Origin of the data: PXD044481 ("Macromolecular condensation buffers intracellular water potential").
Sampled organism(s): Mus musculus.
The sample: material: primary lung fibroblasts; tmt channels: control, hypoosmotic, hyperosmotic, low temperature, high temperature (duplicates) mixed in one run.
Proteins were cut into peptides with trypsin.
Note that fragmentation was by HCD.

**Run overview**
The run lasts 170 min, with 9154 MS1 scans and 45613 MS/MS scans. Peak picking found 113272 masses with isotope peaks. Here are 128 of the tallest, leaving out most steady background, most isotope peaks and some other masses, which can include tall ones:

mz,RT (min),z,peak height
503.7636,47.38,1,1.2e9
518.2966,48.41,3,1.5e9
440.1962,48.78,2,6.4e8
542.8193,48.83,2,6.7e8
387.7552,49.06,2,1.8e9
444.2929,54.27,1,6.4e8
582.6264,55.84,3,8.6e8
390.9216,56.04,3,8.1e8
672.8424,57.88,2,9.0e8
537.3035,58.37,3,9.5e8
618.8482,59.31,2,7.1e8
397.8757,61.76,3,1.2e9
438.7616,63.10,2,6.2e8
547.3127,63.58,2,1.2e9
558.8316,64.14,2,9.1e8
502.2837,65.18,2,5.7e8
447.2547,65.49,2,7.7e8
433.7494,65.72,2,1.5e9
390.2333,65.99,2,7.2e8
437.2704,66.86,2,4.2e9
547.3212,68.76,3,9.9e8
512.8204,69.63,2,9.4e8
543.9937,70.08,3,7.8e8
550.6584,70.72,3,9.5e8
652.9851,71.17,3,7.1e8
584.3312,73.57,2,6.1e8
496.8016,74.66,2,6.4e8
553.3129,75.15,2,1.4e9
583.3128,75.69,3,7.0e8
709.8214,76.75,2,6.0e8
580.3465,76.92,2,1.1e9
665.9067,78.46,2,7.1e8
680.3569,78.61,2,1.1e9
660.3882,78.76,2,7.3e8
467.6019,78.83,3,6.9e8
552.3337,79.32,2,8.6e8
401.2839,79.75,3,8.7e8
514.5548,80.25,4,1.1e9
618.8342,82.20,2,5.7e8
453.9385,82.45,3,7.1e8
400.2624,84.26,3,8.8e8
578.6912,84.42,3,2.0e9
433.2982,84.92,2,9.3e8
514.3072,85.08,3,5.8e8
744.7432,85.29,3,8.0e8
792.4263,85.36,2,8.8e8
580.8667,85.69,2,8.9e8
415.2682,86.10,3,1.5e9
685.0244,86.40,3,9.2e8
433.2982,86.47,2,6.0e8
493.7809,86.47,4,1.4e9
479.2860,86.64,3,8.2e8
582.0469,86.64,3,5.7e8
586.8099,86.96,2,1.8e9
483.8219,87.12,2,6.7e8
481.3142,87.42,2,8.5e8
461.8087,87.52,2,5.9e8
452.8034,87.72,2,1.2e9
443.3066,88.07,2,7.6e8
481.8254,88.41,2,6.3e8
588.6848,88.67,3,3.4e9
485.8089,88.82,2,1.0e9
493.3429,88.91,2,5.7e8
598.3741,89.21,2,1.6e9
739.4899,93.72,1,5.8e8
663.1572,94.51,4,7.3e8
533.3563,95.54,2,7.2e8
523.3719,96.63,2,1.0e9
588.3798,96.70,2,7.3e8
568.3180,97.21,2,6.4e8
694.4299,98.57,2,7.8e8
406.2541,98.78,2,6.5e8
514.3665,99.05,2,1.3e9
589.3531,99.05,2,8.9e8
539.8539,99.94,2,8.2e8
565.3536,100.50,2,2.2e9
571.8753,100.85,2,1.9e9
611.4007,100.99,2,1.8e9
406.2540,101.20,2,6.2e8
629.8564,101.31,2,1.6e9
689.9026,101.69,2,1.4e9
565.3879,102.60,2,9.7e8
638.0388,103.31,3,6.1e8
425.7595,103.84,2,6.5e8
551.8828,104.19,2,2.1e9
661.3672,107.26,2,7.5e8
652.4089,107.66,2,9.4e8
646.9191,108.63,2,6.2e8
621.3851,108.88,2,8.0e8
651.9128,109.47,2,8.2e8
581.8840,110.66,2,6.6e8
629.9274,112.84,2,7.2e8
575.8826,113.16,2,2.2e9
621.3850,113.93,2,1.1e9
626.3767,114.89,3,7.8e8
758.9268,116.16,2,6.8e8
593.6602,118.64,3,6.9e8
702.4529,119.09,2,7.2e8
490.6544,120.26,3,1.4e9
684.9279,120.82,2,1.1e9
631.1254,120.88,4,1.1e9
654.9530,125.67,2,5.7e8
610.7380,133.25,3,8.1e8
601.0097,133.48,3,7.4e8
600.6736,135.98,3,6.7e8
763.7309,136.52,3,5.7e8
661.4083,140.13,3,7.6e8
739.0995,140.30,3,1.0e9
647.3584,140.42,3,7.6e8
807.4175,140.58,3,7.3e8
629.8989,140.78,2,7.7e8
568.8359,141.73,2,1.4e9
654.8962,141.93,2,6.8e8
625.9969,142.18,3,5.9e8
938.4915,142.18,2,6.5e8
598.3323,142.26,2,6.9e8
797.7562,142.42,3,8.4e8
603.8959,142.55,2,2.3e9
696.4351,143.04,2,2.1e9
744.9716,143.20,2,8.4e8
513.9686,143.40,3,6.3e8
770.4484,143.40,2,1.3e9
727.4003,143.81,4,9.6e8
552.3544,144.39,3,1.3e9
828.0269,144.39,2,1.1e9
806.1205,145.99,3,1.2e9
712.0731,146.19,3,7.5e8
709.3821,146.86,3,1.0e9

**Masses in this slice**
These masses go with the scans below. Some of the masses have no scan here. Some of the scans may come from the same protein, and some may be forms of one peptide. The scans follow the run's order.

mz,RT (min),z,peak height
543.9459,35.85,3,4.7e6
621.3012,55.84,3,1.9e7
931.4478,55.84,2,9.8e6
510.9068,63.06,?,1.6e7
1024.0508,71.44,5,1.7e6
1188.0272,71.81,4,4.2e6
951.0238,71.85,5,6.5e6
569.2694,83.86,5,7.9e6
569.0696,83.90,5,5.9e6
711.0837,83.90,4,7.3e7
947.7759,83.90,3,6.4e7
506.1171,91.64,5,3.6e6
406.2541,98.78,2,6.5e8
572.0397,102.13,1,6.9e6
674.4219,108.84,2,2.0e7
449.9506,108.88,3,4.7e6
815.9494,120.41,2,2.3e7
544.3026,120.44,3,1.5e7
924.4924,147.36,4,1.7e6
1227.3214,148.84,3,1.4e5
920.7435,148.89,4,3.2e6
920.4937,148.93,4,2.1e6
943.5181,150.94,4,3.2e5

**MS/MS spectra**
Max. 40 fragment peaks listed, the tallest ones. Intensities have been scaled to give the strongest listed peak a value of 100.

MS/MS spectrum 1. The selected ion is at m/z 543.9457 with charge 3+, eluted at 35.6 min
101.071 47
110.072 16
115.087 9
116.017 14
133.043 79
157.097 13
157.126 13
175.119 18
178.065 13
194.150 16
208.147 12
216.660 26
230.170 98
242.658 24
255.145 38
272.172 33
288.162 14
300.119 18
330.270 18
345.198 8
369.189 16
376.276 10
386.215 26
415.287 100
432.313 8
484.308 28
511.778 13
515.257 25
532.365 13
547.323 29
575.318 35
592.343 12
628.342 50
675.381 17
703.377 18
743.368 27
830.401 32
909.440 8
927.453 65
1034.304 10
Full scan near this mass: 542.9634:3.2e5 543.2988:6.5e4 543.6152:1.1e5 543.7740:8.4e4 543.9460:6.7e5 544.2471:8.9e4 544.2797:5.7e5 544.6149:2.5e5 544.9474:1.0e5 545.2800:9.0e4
Proposed peptide: K(+229.16)GC(+57.02)QPSDIENPR
Confidence in the match: 90%
Other contenders: (+229.16)-KGC(+57.02)QPSDIENPR (confidence 10%)
Localization is not certain.
Protein: Integrin beta-1 (Itgb1, P09055)
Peak labels, assuming the first:
101.071 47 imm Q
110.072 16 ?
115.087 9 ?
116.017 14 ?
133.043 79 imm C(cam)
157.097 13 ?
157.126 13 ?
175.119 18 y1
178.065 13 ?
194.150 16 ?
208.147 12 b2^2
216.660 26 ?
230.170 98 intact tag
242.658 24 ?
255.145 38 y2-NH3
272.172 33 y2
288.162 14 b3^2
300.119 18 internal-PSD
330.270 18 a1
345.198 8 ?
369.189 16 y3-NH3
376.276 10 ?
386.215 26 y3
415.287 100 b2
432.313 8 ?
484.308 28 ?
511.778 13 ?
515.257 25 y4
532.365 13 ?
547.323 29 a3
575.318 35 b3
592.343 12 ?
628.342 50 y5
675.381 17 a4
703.377 18 b4
743.368 27 y6
830.401 32 y7
909.440 8 y8-H2O
927.453 65 y8
1034.304 10 ?

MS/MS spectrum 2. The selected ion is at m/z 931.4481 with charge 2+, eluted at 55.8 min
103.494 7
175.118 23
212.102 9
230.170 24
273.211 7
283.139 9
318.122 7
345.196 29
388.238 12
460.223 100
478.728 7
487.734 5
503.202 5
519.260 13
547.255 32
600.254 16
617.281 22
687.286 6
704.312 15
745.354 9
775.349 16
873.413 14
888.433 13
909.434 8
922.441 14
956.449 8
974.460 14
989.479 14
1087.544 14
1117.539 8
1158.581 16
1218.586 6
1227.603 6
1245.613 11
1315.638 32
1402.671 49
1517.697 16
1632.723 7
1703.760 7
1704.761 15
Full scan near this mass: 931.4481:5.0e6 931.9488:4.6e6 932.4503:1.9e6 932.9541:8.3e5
Proposed peptide: (+229.16)-DDSPTQTLASPNAC(+57.02)R
Confidence in the match: 99%
Other contenders: n/a
Protein: TBC1 domain family member 15 (Tbc1d15, Q9CXF4)
Peak labels:
103.494 7 ?
175.118 23 y1
212.102 9 internal-PN
230.170 24 intact tag
273.211 7 ?
283.139 9 internal-PNA
318.122 7 y2-NH3
345.196 29 b1
388.238 12 ?
460.223 100 b2
478.728 7 ?
487.734 5 ?
503.202 5 y4-NH3
519.260 13 a3
547.255 32 b3
600.254 16 y5-NH3
617.281 22 y5
687.286 6 y6-NH3
704.312 15 y6
745.354 9 b5
775.349 16 y7
873.413 14 b6
888.433 13 y8
909.434 8 ?
922.441 14 p-H2O^2
956.449 8 b7-H2O
974.460 14 b7
989.479 14 y9
1087.544 14 b8
1117.539 8 y10
1158.581 16 b9
1218.586 6 y11
1227.603 6 b10-H2O
1245.613 11 b10
1315.638 32 y12
1402.671 49 y13
1517.697 16 y14
1632.723 7 ?
1703.760 7 ?
1704.761 15 ?

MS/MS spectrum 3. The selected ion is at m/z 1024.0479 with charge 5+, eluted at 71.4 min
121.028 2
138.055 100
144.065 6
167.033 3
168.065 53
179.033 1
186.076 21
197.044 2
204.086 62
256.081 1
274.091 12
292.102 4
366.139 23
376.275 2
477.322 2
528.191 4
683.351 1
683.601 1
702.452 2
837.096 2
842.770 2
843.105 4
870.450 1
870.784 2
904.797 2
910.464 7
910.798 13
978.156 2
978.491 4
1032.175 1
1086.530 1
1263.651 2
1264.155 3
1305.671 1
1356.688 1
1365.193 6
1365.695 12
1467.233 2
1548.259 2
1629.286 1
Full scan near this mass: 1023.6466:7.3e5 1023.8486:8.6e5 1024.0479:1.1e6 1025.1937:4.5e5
Proposed peptide: (+229.16)-K(+229.16)DTC(+57.02)AQEC(+57.02)SHFNLTK(+229.16), glycosylated (about 2588 Da of glycan, composition uncertain), taking the precursor as the M+2 isotope peak
Confidence in the match: 90%
Other contenders: n/a
Protein: Integrin beta-1 (Itgb1, P09055)
Peak labels:
121.028 2 ?
138.055 100 HexNAc fragment oxonium
144.065 6 HexNAc fragment oxonium
167.033 3 ?
168.065 53 HexNAc-2H2O oxonium
179.033 1 ?
186.076 21 HexNAc-H2O oxonium
197.044 2 ?
204.086 62 HexNAc oxonium
256.081 1 ?
274.091 12 ?
292.102 4 ?
366.139 23 HexHexNAc oxonium
376.275 2 y1
477.322 2 y2
528.191 4 Hex2HexNAc oxonium
683.351 1 ?
683.601 1 ?
702.452 2 b2
837.096 2 ?
842.770 2 Y0^3
843.105 4 Y0^3 M+1
870.450 1 ?
870.784 2 ?
904.797 2 ?
910.464 7 Y1^3
910.798 13 Y1^3 M+1
978.156 2 Y2^3
978.491 4 Y2^3 M+1
1032.175 1 Y3^3
1086.530 1 ?
1263.651 2 Y0^2
1264.155 3 Y0^2 M+1
1305.671 1 ?
1356.688 1 ?
1365.193 6 Y1^2
1365.695 12 Y1^2 M+1
1467.233 2 ?
1548.259 2 ?
1629.286 1 ?

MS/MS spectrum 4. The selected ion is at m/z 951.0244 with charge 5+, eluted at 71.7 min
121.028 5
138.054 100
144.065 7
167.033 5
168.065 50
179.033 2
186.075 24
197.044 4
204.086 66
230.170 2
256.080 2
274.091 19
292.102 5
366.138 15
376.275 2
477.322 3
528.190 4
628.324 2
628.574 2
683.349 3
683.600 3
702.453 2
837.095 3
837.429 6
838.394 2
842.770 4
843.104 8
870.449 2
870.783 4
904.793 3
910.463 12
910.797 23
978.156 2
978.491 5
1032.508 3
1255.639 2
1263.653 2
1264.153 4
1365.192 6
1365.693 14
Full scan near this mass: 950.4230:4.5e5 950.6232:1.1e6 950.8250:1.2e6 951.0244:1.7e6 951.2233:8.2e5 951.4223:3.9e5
Proposed peptide: (+229.16)-K(+229.16)DTC(+57.02)AQEC(+57.02)SHFNLTK(+229.16), glycosylated (about 2223 Da of glycan, composition uncertain), taking the precursor as the M+2 isotope peak
Confidence in the match: 90%
Other contenders: n/a
Protein: Integrin beta-1 (Itgb1, P09055)
Peak labels:
121.028 5 ?
138.054 100 HexNAc fragment oxonium
144.065 7 HexNAc fragment oxonium
167.033 5 ?
168.065 50 HexNAc-2H2O oxonium
179.033 2 ?
186.075 24 HexNAc-H2O oxonium
197.044 4 ?
204.086 66 HexNAc oxonium
230.170 2 intact tag
256.080 2 ?
274.091 19 ?
292.102 5 ?
366.138 15 HexHexNAc oxonium
376.275 2 y1
477.322 3 y2
528.190 4 Hex2HexNAc oxonium
628.324 2 ?
628.574 2 ?
683.349 3 ?
683.600 3 ?
702.453 2 b2
837.095 3 ?
837.429 6 ?
838.394 2 b10^2
842.770 4 Y0^3
843.104 8 Y0^3 M+1
870.449 2 ?
870.783 4 ?
904.793 3 ?
910.463 12 Y1^3
910.797 23 Y1^3 M+1
978.156 2 Y2^3
978.491 5 Y2^3 M+1
1032.508 3 ?
1255.639 2 ?
1263.653 2 Y0^2
1264.153 4 Y0^2 M+1
1365.192 6 Y1^2
1365.693 14 Y1^2 M+1

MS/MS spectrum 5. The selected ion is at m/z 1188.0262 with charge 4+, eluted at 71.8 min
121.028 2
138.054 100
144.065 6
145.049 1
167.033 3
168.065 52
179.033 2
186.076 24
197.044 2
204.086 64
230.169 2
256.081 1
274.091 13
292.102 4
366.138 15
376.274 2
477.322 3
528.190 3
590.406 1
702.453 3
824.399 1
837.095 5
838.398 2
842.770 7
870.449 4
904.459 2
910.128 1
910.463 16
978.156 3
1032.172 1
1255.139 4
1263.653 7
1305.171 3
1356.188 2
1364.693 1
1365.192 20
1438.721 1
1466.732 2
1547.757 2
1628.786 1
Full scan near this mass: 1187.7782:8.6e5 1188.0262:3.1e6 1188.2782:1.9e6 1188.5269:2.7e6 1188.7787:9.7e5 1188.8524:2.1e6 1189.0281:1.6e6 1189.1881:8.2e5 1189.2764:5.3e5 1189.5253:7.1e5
Proposed peptide: (+229.16)-K(+229.16)DTC(+57.02)AQEC(+57.02)SHFNLTK(+229.16) with an N-glycan of about 2223 Da, composition not settled
Confidence in the match: 90%
Other contenders: n/a
Protein: Integrin beta-1 (Itgb1, P09055)
Peak labels:
121.028 2 ?
138.054 100 HexNAc fragment oxonium
144.065 6 HexNAc fragment oxonium
145.049 1 ?
167.033 3 ?
168.065 52 HexNAc-2H2O oxonium
179.033 2 ?
186.076 24 HexNAc-H2O oxonium
197.044 2 ?
204.086 64 HexNAc oxonium
230.169 2 intact tag
256.081 1 ?
274.091 13 ?
292.102 4 ?
366.138 15 HexHexNAc oxonium
376.274 2 y1
477.322 3 y2
528.190 3 Hex2HexNAc oxonium
590.406 1 y3
702.453 3 b2
824.399 1 ?
837.095 5 ?
838.398 2 b10^2
842.770 7 Y0^3
870.449 4 ?
904.459 2 ?
910.128 1 ?
910.463 16 Y1^3
978.156 3 Y2^3
1032.172 1 Y3^3
1255.139 4 ?
1263.653 7 Y0^2
1305.171 3 ?
1356.188 2 ?
1364.693 1 ?
1365.192 20 Y1^2
1438.721 1 ?
1466.732 2 Y2^2
1547.757 2 Y3^2
1628.786 1 Y4^2

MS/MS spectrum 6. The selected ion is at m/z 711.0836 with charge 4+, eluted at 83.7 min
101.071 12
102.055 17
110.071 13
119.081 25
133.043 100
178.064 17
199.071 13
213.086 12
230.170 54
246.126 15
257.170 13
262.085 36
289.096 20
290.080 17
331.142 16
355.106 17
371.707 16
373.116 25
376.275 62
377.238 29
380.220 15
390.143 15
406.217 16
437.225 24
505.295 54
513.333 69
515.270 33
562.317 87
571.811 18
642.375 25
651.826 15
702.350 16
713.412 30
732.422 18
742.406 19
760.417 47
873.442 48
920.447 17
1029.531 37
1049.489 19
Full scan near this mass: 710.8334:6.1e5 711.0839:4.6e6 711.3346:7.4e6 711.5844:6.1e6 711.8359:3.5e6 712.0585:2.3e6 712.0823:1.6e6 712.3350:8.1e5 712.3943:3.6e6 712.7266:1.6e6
Proposed peptide: (+229.16)-FQGPTC(+57.02)ETC(+57.02)QTC(+57.02)LGVC(+57.02)AEHK(+229.16)
Confidence in the match: 99%
Other contenders: n/a
Protein: Integrin beta-1 (Itgb1, P09055)
Peak labels:
101.071 12 imm Q
102.055 17 imm E
110.071 13 imm H
119.081 25 ?
133.043 100 imm C(cam)
178.064 17 ?
199.071 13 ?
213.086 12 ?
230.170 54 intact tag
246.126 15 ?
257.170 13 y2^2
262.085 36 internal-TC(+57.02)
289.096 20 internal-C(+57.02)Q
290.080 17 internal-C(+57.02)E
331.142 16 internal-C(+57.02)LG
355.106 17 ?
371.707 16 ?
373.116 25 ?
376.275 62 y1
377.238 29 b1
380.220 15 ?
390.143 15 internal-TC(+57.02)Q
406.217 16 ?
437.225 24 y5^2
505.295 54 b2
513.333 69 y2
515.270 33 y7^2
562.317 87 b3
571.811 18 y8^2
642.375 25 y3
651.826 15 y9^2
702.350 16 y10^2
713.412 30 y4
732.422 18 a5
742.406 19 b5-H2O
760.417 47 b5
873.442 48 y5
920.447 17 b6
1029.531 37 y7
1049.489 19 b7

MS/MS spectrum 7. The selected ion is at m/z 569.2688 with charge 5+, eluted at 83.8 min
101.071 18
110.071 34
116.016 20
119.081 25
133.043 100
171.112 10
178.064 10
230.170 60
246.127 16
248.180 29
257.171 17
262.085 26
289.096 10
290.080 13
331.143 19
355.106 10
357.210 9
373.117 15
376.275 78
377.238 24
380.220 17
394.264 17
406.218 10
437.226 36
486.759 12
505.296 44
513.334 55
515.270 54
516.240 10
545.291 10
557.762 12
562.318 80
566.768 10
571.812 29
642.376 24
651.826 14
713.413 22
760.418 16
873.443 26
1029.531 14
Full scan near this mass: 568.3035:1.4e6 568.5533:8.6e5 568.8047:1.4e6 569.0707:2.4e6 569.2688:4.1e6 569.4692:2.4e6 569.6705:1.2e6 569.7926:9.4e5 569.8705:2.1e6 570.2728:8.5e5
Proposed peptide: (+229.16)-FQGPTC(+57.02)ETC(+57.02)QTC(+57.02)LGVC(+57.02)AEHK(+229.16) at M+1
Confidence in the match: 98%
Other contenders: n/a
Protein: Integrin beta-1 (Itgb1, P09055)
Peak labels:
101.071 18 imm Q
110.071 34 imm H
116.016 20 ?
119.081 25 ?
133.043 100 imm C(cam)
171.112 10 internal-LG
178.064 10 ?
230.170 60 intact tag
246.127 16 ?
248.180 29 ?
257.171 17 y2^2
262.085 26 internal-TC(+57.02)
289.096 10 internal-C(+57.02)Q
290.080 13 internal-C(+57.02)E
331.143 19 internal-C(+57.02)LG
355.106 10 ?
357.210 9 y4^2
373.117 15 ?
376.275 78 y1
377.238 24 b1
380.220 17 ?
394.264 17 ?
406.218 10 ?
437.226 36 y5^2
486.759 12 y6^2
505.296 44 b2
513.334 55 y2
515.270 54 y7^2
516.240 10 ?
545.291 10 b3-NH3
557.762 12 ?
562.318 80 b3
566.768 10 ?
571.812 29 y8^2
642.376 24 y3
651.826 14 y9^2
713.413 22 y4
760.418 16 b5
873.443 26 y5
1029.531 14 y7

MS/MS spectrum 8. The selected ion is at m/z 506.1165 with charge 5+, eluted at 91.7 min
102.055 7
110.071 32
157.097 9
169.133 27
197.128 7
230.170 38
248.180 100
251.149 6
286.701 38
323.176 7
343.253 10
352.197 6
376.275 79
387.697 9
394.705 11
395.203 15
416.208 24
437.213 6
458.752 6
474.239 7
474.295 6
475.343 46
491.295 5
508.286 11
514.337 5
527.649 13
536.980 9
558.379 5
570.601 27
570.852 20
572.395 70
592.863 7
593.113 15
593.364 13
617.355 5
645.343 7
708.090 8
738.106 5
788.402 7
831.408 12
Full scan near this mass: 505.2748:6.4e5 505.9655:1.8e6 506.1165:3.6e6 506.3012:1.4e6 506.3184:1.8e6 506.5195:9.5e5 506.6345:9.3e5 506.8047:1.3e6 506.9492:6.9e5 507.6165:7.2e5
Proposed peptide: no reliable match

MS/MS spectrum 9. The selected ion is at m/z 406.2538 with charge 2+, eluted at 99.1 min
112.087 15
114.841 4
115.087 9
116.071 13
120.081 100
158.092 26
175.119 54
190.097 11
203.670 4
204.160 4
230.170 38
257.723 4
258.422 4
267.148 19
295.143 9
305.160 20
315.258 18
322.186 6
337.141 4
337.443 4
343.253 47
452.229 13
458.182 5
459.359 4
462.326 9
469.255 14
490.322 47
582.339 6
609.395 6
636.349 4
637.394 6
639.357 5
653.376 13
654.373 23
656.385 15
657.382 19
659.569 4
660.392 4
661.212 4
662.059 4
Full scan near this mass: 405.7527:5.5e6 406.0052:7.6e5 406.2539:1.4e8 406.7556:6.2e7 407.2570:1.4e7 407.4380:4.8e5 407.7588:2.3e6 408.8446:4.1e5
Proposed peptide: no reliable match

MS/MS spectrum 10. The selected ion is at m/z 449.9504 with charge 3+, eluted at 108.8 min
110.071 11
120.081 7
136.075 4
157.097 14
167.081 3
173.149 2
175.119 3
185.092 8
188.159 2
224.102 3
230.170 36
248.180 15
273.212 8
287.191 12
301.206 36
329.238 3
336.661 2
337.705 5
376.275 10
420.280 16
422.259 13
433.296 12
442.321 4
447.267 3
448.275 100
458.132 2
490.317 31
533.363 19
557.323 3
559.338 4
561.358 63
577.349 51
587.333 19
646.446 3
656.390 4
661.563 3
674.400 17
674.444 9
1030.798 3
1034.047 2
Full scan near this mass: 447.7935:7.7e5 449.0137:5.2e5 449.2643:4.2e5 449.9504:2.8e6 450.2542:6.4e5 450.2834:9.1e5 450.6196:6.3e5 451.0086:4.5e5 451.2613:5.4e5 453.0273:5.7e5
Proposed peptide: (+229.16)-AFILPSGGK(+229.16)
Confidence in the match: 99%
Other contenders: n/a
Protein: Corrinoid adenosyltransferase MMAB (Mmab, Q9D273)
Peak labels:
110.071 11 ?
120.081 7 imm F
136.075 4 ?
157.097 14 internal-PS-CO
167.081 3 internal-PS-H2O
173.149 2 ?
175.119 3 ?
185.092 8 internal-PS
188.159 2 ?
224.102 3 ?
230.170 36 intact tag
248.180 15 ?
273.212 8 a1
287.191 12 ?
301.206 36 b1
329.238 3 ?
336.661 2 ?
337.705 5 y5^2
376.275 10 y1
420.280 16 a2
422.259 13 ?
433.296 12 y2
442.321 4 ?
447.267 3 ?
448.275 100 b2
458.132 2 ?
490.317 31 y3
533.363 19 a3
557.323 3 ?
559.338 4 y4-H2O
561.358 63 b3
577.349 51 y4
587.333 19 ?
646.446 3 a4
656.390 4 y5-H2O
661.563 3 ?
674.400 17 y5
674.444 9 b4
1030.798 3 ?
1034.047 2 ?

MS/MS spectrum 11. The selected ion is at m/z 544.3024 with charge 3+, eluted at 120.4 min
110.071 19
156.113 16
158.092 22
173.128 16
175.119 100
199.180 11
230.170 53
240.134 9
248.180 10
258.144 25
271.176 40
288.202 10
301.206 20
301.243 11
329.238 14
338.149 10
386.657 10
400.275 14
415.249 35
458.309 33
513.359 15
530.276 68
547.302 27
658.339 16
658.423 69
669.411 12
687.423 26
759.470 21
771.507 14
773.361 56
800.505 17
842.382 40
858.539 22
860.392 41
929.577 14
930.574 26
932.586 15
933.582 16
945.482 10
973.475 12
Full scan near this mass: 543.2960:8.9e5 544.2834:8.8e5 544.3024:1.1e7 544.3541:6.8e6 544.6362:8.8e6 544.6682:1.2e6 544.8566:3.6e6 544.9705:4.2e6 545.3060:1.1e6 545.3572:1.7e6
Proposed peptide: (+229.16)-ANDQDSLISGILR
Confidence in the match: 99%
Other contenders: n/a
Protein: TBC1 domain family member 15 (Tbc1d15, Q9CXF4)
Peak labels:
110.071 19 ?
156.113 16 ?
158.092 22 y1-NH3
173.128 16 ?
175.119 100 y1
199.180 11 ?
230.170 53 intact tag
240.134 9 internal-ISG-H2O
248.180 10 ?
258.144 25 internal-ISG
271.176 40 y2-NH3
288.202 10 y2
301.206 20 b1
301.243 11 ?
329.238 14 ?
338.149 10 ?
386.657 10 ?
400.275 14 ?
415.249 35 b2
458.309 33 y4
513.359 15 ?
530.276 68 b3
547.302 27 ?
658.339 16 b4
658.423 69 y6
669.411 12 ?
687.423 26 ?
759.470 21 ?
771.507 14 y7
773.361 56 b5
800.505 17 ?
842.382 40 b6-H2O
858.539 22 y8
860.392 41 b6
929.577 14 ?
930.574 26 ?
932.586 15 ?
933.582 16 ?
945.482 10 a7
973.475 12 b7

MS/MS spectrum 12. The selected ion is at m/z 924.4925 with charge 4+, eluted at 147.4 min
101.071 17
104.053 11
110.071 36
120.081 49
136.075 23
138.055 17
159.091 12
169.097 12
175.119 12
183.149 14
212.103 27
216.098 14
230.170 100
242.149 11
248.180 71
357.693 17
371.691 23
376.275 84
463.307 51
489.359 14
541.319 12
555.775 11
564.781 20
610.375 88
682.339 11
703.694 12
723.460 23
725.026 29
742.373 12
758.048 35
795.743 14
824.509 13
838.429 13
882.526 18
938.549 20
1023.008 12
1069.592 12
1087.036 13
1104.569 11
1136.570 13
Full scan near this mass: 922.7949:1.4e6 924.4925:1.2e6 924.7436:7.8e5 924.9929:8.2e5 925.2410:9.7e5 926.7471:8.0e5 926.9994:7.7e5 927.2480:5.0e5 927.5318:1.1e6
Proposed peptide: (+229.16)-LM(+15.99)DHVGTEPSMK(+229.16)EDQVIQLMNTIFSK(+229.16)
Confidence in the match: 99%
Other contenders: n/a
Protein: Dolichyl-diphosphooligosaccharide--protein glycosyltransferase subunit 2 (Rpn2, Q9DBG6)
Peak labels:
101.071 17 imm Q
104.053 11 imm M
110.071 36 imm H
120.081 49 imm F
136.075 23 ?
138.055 17 ?
159.091 12 ?
169.097 12 ?
175.119 12 ?
183.149 14 ?
212.103 27 ?
216.098 14 internal-NT
230.170 100 intact tag
242.149 11 internal-IQ
248.180 71 ?
357.693 17 ?
371.691 23 b4^2
376.275 84 y1
463.307 51 y2
489.359 14 ?
541.319 12 b3-CH4SO
555.775 11 b8-H2O^2
564.781 20 b8^2
610.375 88 y3
682.339 11 b14^3
703.694 12 ?
723.460 23 y4
725.026 29 b15^3
742.373 12 b4
758.048 35 b16^3
795.743 14 b17^3
824.509 13 y5
838.429 13 b18^3
882.526 18 ?
938.549 20 y6
1023.008 12 b14^2
1069.592 12 y7
1087.036 13 b15^2
1104.569 11 ?
1136.570 13 b16^2

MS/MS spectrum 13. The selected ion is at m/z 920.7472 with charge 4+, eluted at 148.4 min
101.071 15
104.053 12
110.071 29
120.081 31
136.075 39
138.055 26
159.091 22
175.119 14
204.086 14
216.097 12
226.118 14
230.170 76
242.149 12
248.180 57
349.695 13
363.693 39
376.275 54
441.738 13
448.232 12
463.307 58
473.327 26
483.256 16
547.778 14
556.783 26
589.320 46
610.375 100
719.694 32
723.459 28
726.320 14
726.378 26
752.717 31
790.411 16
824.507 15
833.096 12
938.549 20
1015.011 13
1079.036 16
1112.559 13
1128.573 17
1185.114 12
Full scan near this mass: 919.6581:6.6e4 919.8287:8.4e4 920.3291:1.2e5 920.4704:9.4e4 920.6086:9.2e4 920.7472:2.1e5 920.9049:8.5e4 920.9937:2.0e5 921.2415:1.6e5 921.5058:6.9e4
Proposed peptide: (+229.16)-LMDHVGTEPSMK(+229.16)EDQVIQLMNTIFSK(+229.16) at M+1
Confidence in the match: 98%
Other contenders: n/a
Protein: Dolichyl-diphosphooligosaccharide--protein glycosyltransferase subunit 2 (Rpn2, Q9DBG6)
Peak labels:
101.071 15 imm Q
104.053 12 imm M
110.071 29 imm H
120.081 31 imm F
136.075 39 ?
138.055 26 ?
159.091 22 ?
175.119 14 ?
204.086 14 ?
216.097 12 internal-NT
226.118 14 ?
230.170 76 intact tag
242.149 12 internal-IQ
248.180 57 ?
349.695 13 ?
363.693 39 b4^2
376.275 54 y1
441.738 13 b6^2
448.232 12 ?
463.307 58 y2
473.327 26 ?
483.256 16 b7-H2O^2
547.778 14 b8-H2O^2
556.783 26 b8^2
589.320 46 b3
610.375 100 y3
719.694 32 b15^3
723.459 28 y4
726.320 14 ?
726.378 26 b4
752.717 31 b16^3
790.411 16 b17^3
824.507 15 y5
833.096 12 b18^3
938.549 20 y6
1015.011 13 b14^2
1079.036 16 b15^2
1112.559 13 b8
1128.573 17 b16^2
1185.114 12 b17^2

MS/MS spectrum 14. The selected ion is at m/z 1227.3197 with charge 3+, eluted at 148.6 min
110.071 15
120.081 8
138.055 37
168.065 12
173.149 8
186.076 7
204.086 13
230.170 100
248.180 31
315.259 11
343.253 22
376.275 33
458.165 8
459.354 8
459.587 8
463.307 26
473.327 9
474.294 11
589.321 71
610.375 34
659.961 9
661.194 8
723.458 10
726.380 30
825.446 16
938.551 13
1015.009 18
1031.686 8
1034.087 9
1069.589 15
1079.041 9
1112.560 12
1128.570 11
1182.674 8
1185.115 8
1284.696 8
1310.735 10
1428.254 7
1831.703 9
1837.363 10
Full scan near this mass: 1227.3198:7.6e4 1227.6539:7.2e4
Proposed peptide: (+229.16)-LMDHVGTEPSMK(+229.16)EDQVIQLMNTIFSK(+229.16) at M+1
Confidence in the match: 95%
Other contenders: n/a
Protein: Dolichyl-diphosphooligosaccharide--protein glycosyltransferase subunit 2 (Rpn2, Q9DBG6)
Peak labels:
110.071 15 imm H
120.081 8 imm F
138.055 37 ?
168.065 12 ?
173.149 8 ?
186.076 7 ?
204.086 13 ?
230.170 100 intact tag
248.180 31 ?
315.259 11 a1
343.253 22 b1
376.275 33 y1
458.165 8 ?
459.354 8 ?
459.587 8 ?
463.307 26 y2
473.327 9 ?
474.294 11 b2
589.321 71 b3
610.375 34 y3
659.961 9 ?
661.194 8 ?
723.458 10 y4
726.380 30 b4
825.446 16 b5
938.551 13 y6
1015.009 18 b14^2
1031.686 8 ?
1034.087 9 ?
1069.589 15 y7
1079.041 9 b15^2
1112.560 12 b8
1128.570 11 b16^2
1182.674 8 y8
1185.115 8 b17^2
1284.696 8 ?
1310.735 10 y9
1428.254 7 ?
1831.703 9 ?
1837.363 10 ?

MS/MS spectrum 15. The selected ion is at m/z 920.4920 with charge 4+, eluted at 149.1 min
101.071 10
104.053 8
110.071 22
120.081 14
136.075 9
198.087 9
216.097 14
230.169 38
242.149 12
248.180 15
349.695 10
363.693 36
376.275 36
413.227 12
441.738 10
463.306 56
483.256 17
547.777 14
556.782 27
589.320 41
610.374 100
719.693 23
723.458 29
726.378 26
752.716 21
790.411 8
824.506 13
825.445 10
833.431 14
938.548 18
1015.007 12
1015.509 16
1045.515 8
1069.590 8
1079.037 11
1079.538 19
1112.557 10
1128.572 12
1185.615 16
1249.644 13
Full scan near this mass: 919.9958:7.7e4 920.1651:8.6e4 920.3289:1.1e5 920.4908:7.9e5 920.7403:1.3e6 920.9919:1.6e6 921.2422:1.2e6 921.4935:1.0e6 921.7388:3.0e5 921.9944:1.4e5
Compared with scan 12, the neutral mass is about 16.00 Da lighter. Recurring here: scan 12's y1, y2, y3, y4, y5, y6 and y7. Moved by the same mass, divided by the ion's charge: scan 12's b4 to 726.378, b4^2 to 363.693, b8^2 to 556.782, b14^2 to 1015.007, b15^2 to 1079.037.
Proposed peptide: (+229.16)-LMDHVGTEPSMK(+229.16)EDQVIQLMNTIFSK(+229.16)
Confidence in the match: 99%
Other contenders: n/a
Protein: Dolichyl-diphosphooligosaccharide--protein glycosyltransferase subunit 2 (Rpn2, Q9DBG6)
Peak labels:
101.071 10 imm Q
104.053 8 imm M
110.071 22 imm H
120.081 14 imm F
136.075 9 ?
198.087 9 internal-NT-H2O
216.097 14 internal-NT
230.169 38 intact tag
242.149 12 internal-IQ
248.180 15 ?
349.695 10 ?
363.693 36 b4^2
376.275 36 y1
413.227 12 b5^2
441.738 10 b6^2
463.306 56 y2
483.256 17 b7-H2O^2
547.777 14 b8-H2O^2
556.782 27 b8^2
589.320 41 b3
610.374 100 y3
719.693 23 b15^3
723.458 29 y4
726.378 26 b4
752.716 21 b16^3
790.411 8 b17^3
824.506 13 y5
825.445 10 b5
833.431 14 ?
938.548 18 y6
1015.007 12 b14^2
1015.509 16 b14^2 M+1
1045.515 8 ?
1069.590 8 y7
1079.037 11 b15^2
1079.538 19 b15^2 M+1
1112.557 10 b8
1128.572 12 b16^2
1185.615 16 ?
1249.644 13 ?

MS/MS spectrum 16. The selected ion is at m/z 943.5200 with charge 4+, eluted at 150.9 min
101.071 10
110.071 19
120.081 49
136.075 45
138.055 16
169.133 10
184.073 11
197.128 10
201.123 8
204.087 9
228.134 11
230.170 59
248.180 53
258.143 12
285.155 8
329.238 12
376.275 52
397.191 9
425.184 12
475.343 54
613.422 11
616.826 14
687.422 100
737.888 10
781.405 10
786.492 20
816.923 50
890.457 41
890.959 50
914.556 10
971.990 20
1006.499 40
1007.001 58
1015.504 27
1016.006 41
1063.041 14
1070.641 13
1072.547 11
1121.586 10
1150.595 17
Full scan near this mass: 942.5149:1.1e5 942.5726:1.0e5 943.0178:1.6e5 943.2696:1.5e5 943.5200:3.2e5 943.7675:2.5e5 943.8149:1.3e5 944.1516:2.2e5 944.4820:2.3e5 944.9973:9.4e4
Proposed peptide: (+229.16)-ASLDRPFTDLESAFYSIVGLSSLGVQVPDVK(+229.16) at M+2
Confidence in the match: 90%
Other contenders: n/a
Protein: Dolichyl-diphosphooligosaccharide--protein glycosyltransferase subunit 2 (Rpn2, Q9DBG6)
Peak labels:
101.071 10 imm Q
110.071 19 ?
120.081 49 imm F
136.075 45 imm Y
138.055 16 ?
169.133 10 internal-VP-CO
184.073 11 ?
197.128 10 internal-VP
201.123 8 internal-SL
204.087 9 ?
228.134 11 internal-VQ
230.170 59 intact tag
248.180 53 ?
258.143 12 internal-GLS
285.155 8 internal-GVQ
329.238 12 ?
376.275 52 y1
397.191 9 ?
425.184 12 ?
475.343 54 y2
613.422 11 ?
616.826 14 b9^2
687.422 100 y4
737.888 10 b11^2
781.405 10 b12^2
786.492 20 y5
816.923 50 b13^2
890.457 41 b14^2
890.959 50 b14^2 M+1
914.556 10 y6
971.990 20 b15^2
1006.499 40 b16-H2O^2
1007.001 58 b16-NH3^2
1015.504 27 b16^2
1016.006 41 b16^2 M+1
1063.041 14 b17-H2O^2
1070.641 13 y8
1072.547 11 ?
1121.586 10 b18^2
1150.595 17 ?

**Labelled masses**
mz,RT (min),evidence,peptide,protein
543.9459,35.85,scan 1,K(+229.16)GC(+57.02)QPSDIENPR (site uncertain),Itgb1
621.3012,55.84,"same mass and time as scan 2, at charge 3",(+229.16)-DDSPTQTLASPNAC(+57.02)R,Tbc1d15
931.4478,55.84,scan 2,(+229.16)-DDSPTQTLASPNAC(+57.02)R,Tbc1d15
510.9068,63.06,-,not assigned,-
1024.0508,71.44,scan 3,"(+229.16)-K(+229.16)DTC(+57.02)AQEC(+57.02)SHFNLTK(+229.16) with an N-glycan of about 2588 Da, composition not settled, taking the precursor as the M+2 isotope peak",Itgb1
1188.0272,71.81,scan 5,(+229.16)-K(+229.16)DTC(+57.02)AQEC(+57.02)SHFNLTK(+229.16) plus an N-glycan near 2223 Da; its composition is open,Itgb1
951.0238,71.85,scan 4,"(+229.16)-K(+229.16)DTC(+57.02)AQEC(+57.02)SHFNLTK(+229.16) with an N-glycan of about 2223 Da, composition not settled, taking the precursor as the M+2 isotope peak",Itgb1
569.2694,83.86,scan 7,(+229.16)-FQGPTC(+57.02)ETC(+57.02)QTC(+57.02)LGVC(+57.02)AEHK(+229.16) at M+1,Itgb1
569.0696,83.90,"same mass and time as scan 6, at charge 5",(+229.16)-FQGPTC(+57.02)ETC(+57.02)QTC(+57.02)LGVC(+57.02)AEHK(+229.16),Itgb1
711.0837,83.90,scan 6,(+229.16)-FQGPTC(+57.02)ETC(+57.02)QTC(+57.02)LGVC(+57.02)AEHK(+229.16),Itgb1
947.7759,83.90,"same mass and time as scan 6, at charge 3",(+229.16)-FQGPTC(+57.02)ETC(+57.02)QTC(+57.02)LGVC(+57.02)AEHK(+229.16),Itgb1
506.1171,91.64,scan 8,not assigned,-
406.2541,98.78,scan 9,not assigned,-
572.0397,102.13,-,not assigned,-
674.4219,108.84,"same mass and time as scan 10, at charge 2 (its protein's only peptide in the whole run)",(+229.16)-AFILPSGGK(+229.16),Mmab (rests on one peptide)
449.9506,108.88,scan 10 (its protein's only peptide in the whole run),(+229.16)-AFILPSGGK(+229.16),Mmab (rests on one peptide)
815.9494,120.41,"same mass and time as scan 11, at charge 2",(+229.16)-ANDQDSLISGILR,Tbc1d15
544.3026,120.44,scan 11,(+229.16)-ANDQDSLISGILR,Tbc1d15
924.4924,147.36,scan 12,(+229.16)-LM(+15.99)DHVGTEPSMK(+229.16)EDQVIQLMNTIFSK(+229.16),Rpn2
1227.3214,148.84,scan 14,(+229.16)-LMDHVGTEPSMK(+229.16)EDQVIQLMNTIFSK(+229.16) at M+1,Rpn2
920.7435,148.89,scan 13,(+229.16)-LMDHVGTEPSMK(+229.16)EDQVIQLMNTIFSK(+229.16) at M+1,Rpn2
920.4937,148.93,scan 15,(+229.16)-LMDHVGTEPSMK(+229.16)EDQVIQLMNTIFSK(+229.16),Rpn2
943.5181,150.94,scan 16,(+229.16)-ASLDRPFTDLESAFYSIVGLSSLGVQVPDVK(+229.16) at M+2,Rpn2

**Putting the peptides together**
- Scans 1, 3, 4, 5, 6 and 7: 3 peptides of Integrin beta-1 (Itgb1, P09055). These scans cover residues 73-84, 625-644 and 658-672 of its 798 residues.
- Scans 2 and 11: 2 peptides of TBC1 domain family member 15 (Tbc1d15, Q9CXF4). These scans cover residues 27-39 and 653-667 of its 671 residues.
- Scans 12, 13, 14, 15 and 16: 2 peptides of Dolichyl-diphosphooligosaccharide--protein glycosyltransferase subunit 2 (Rpn2, Q9DBG6). These scans cover residues 39-69 and 218-243 of its 631 residues.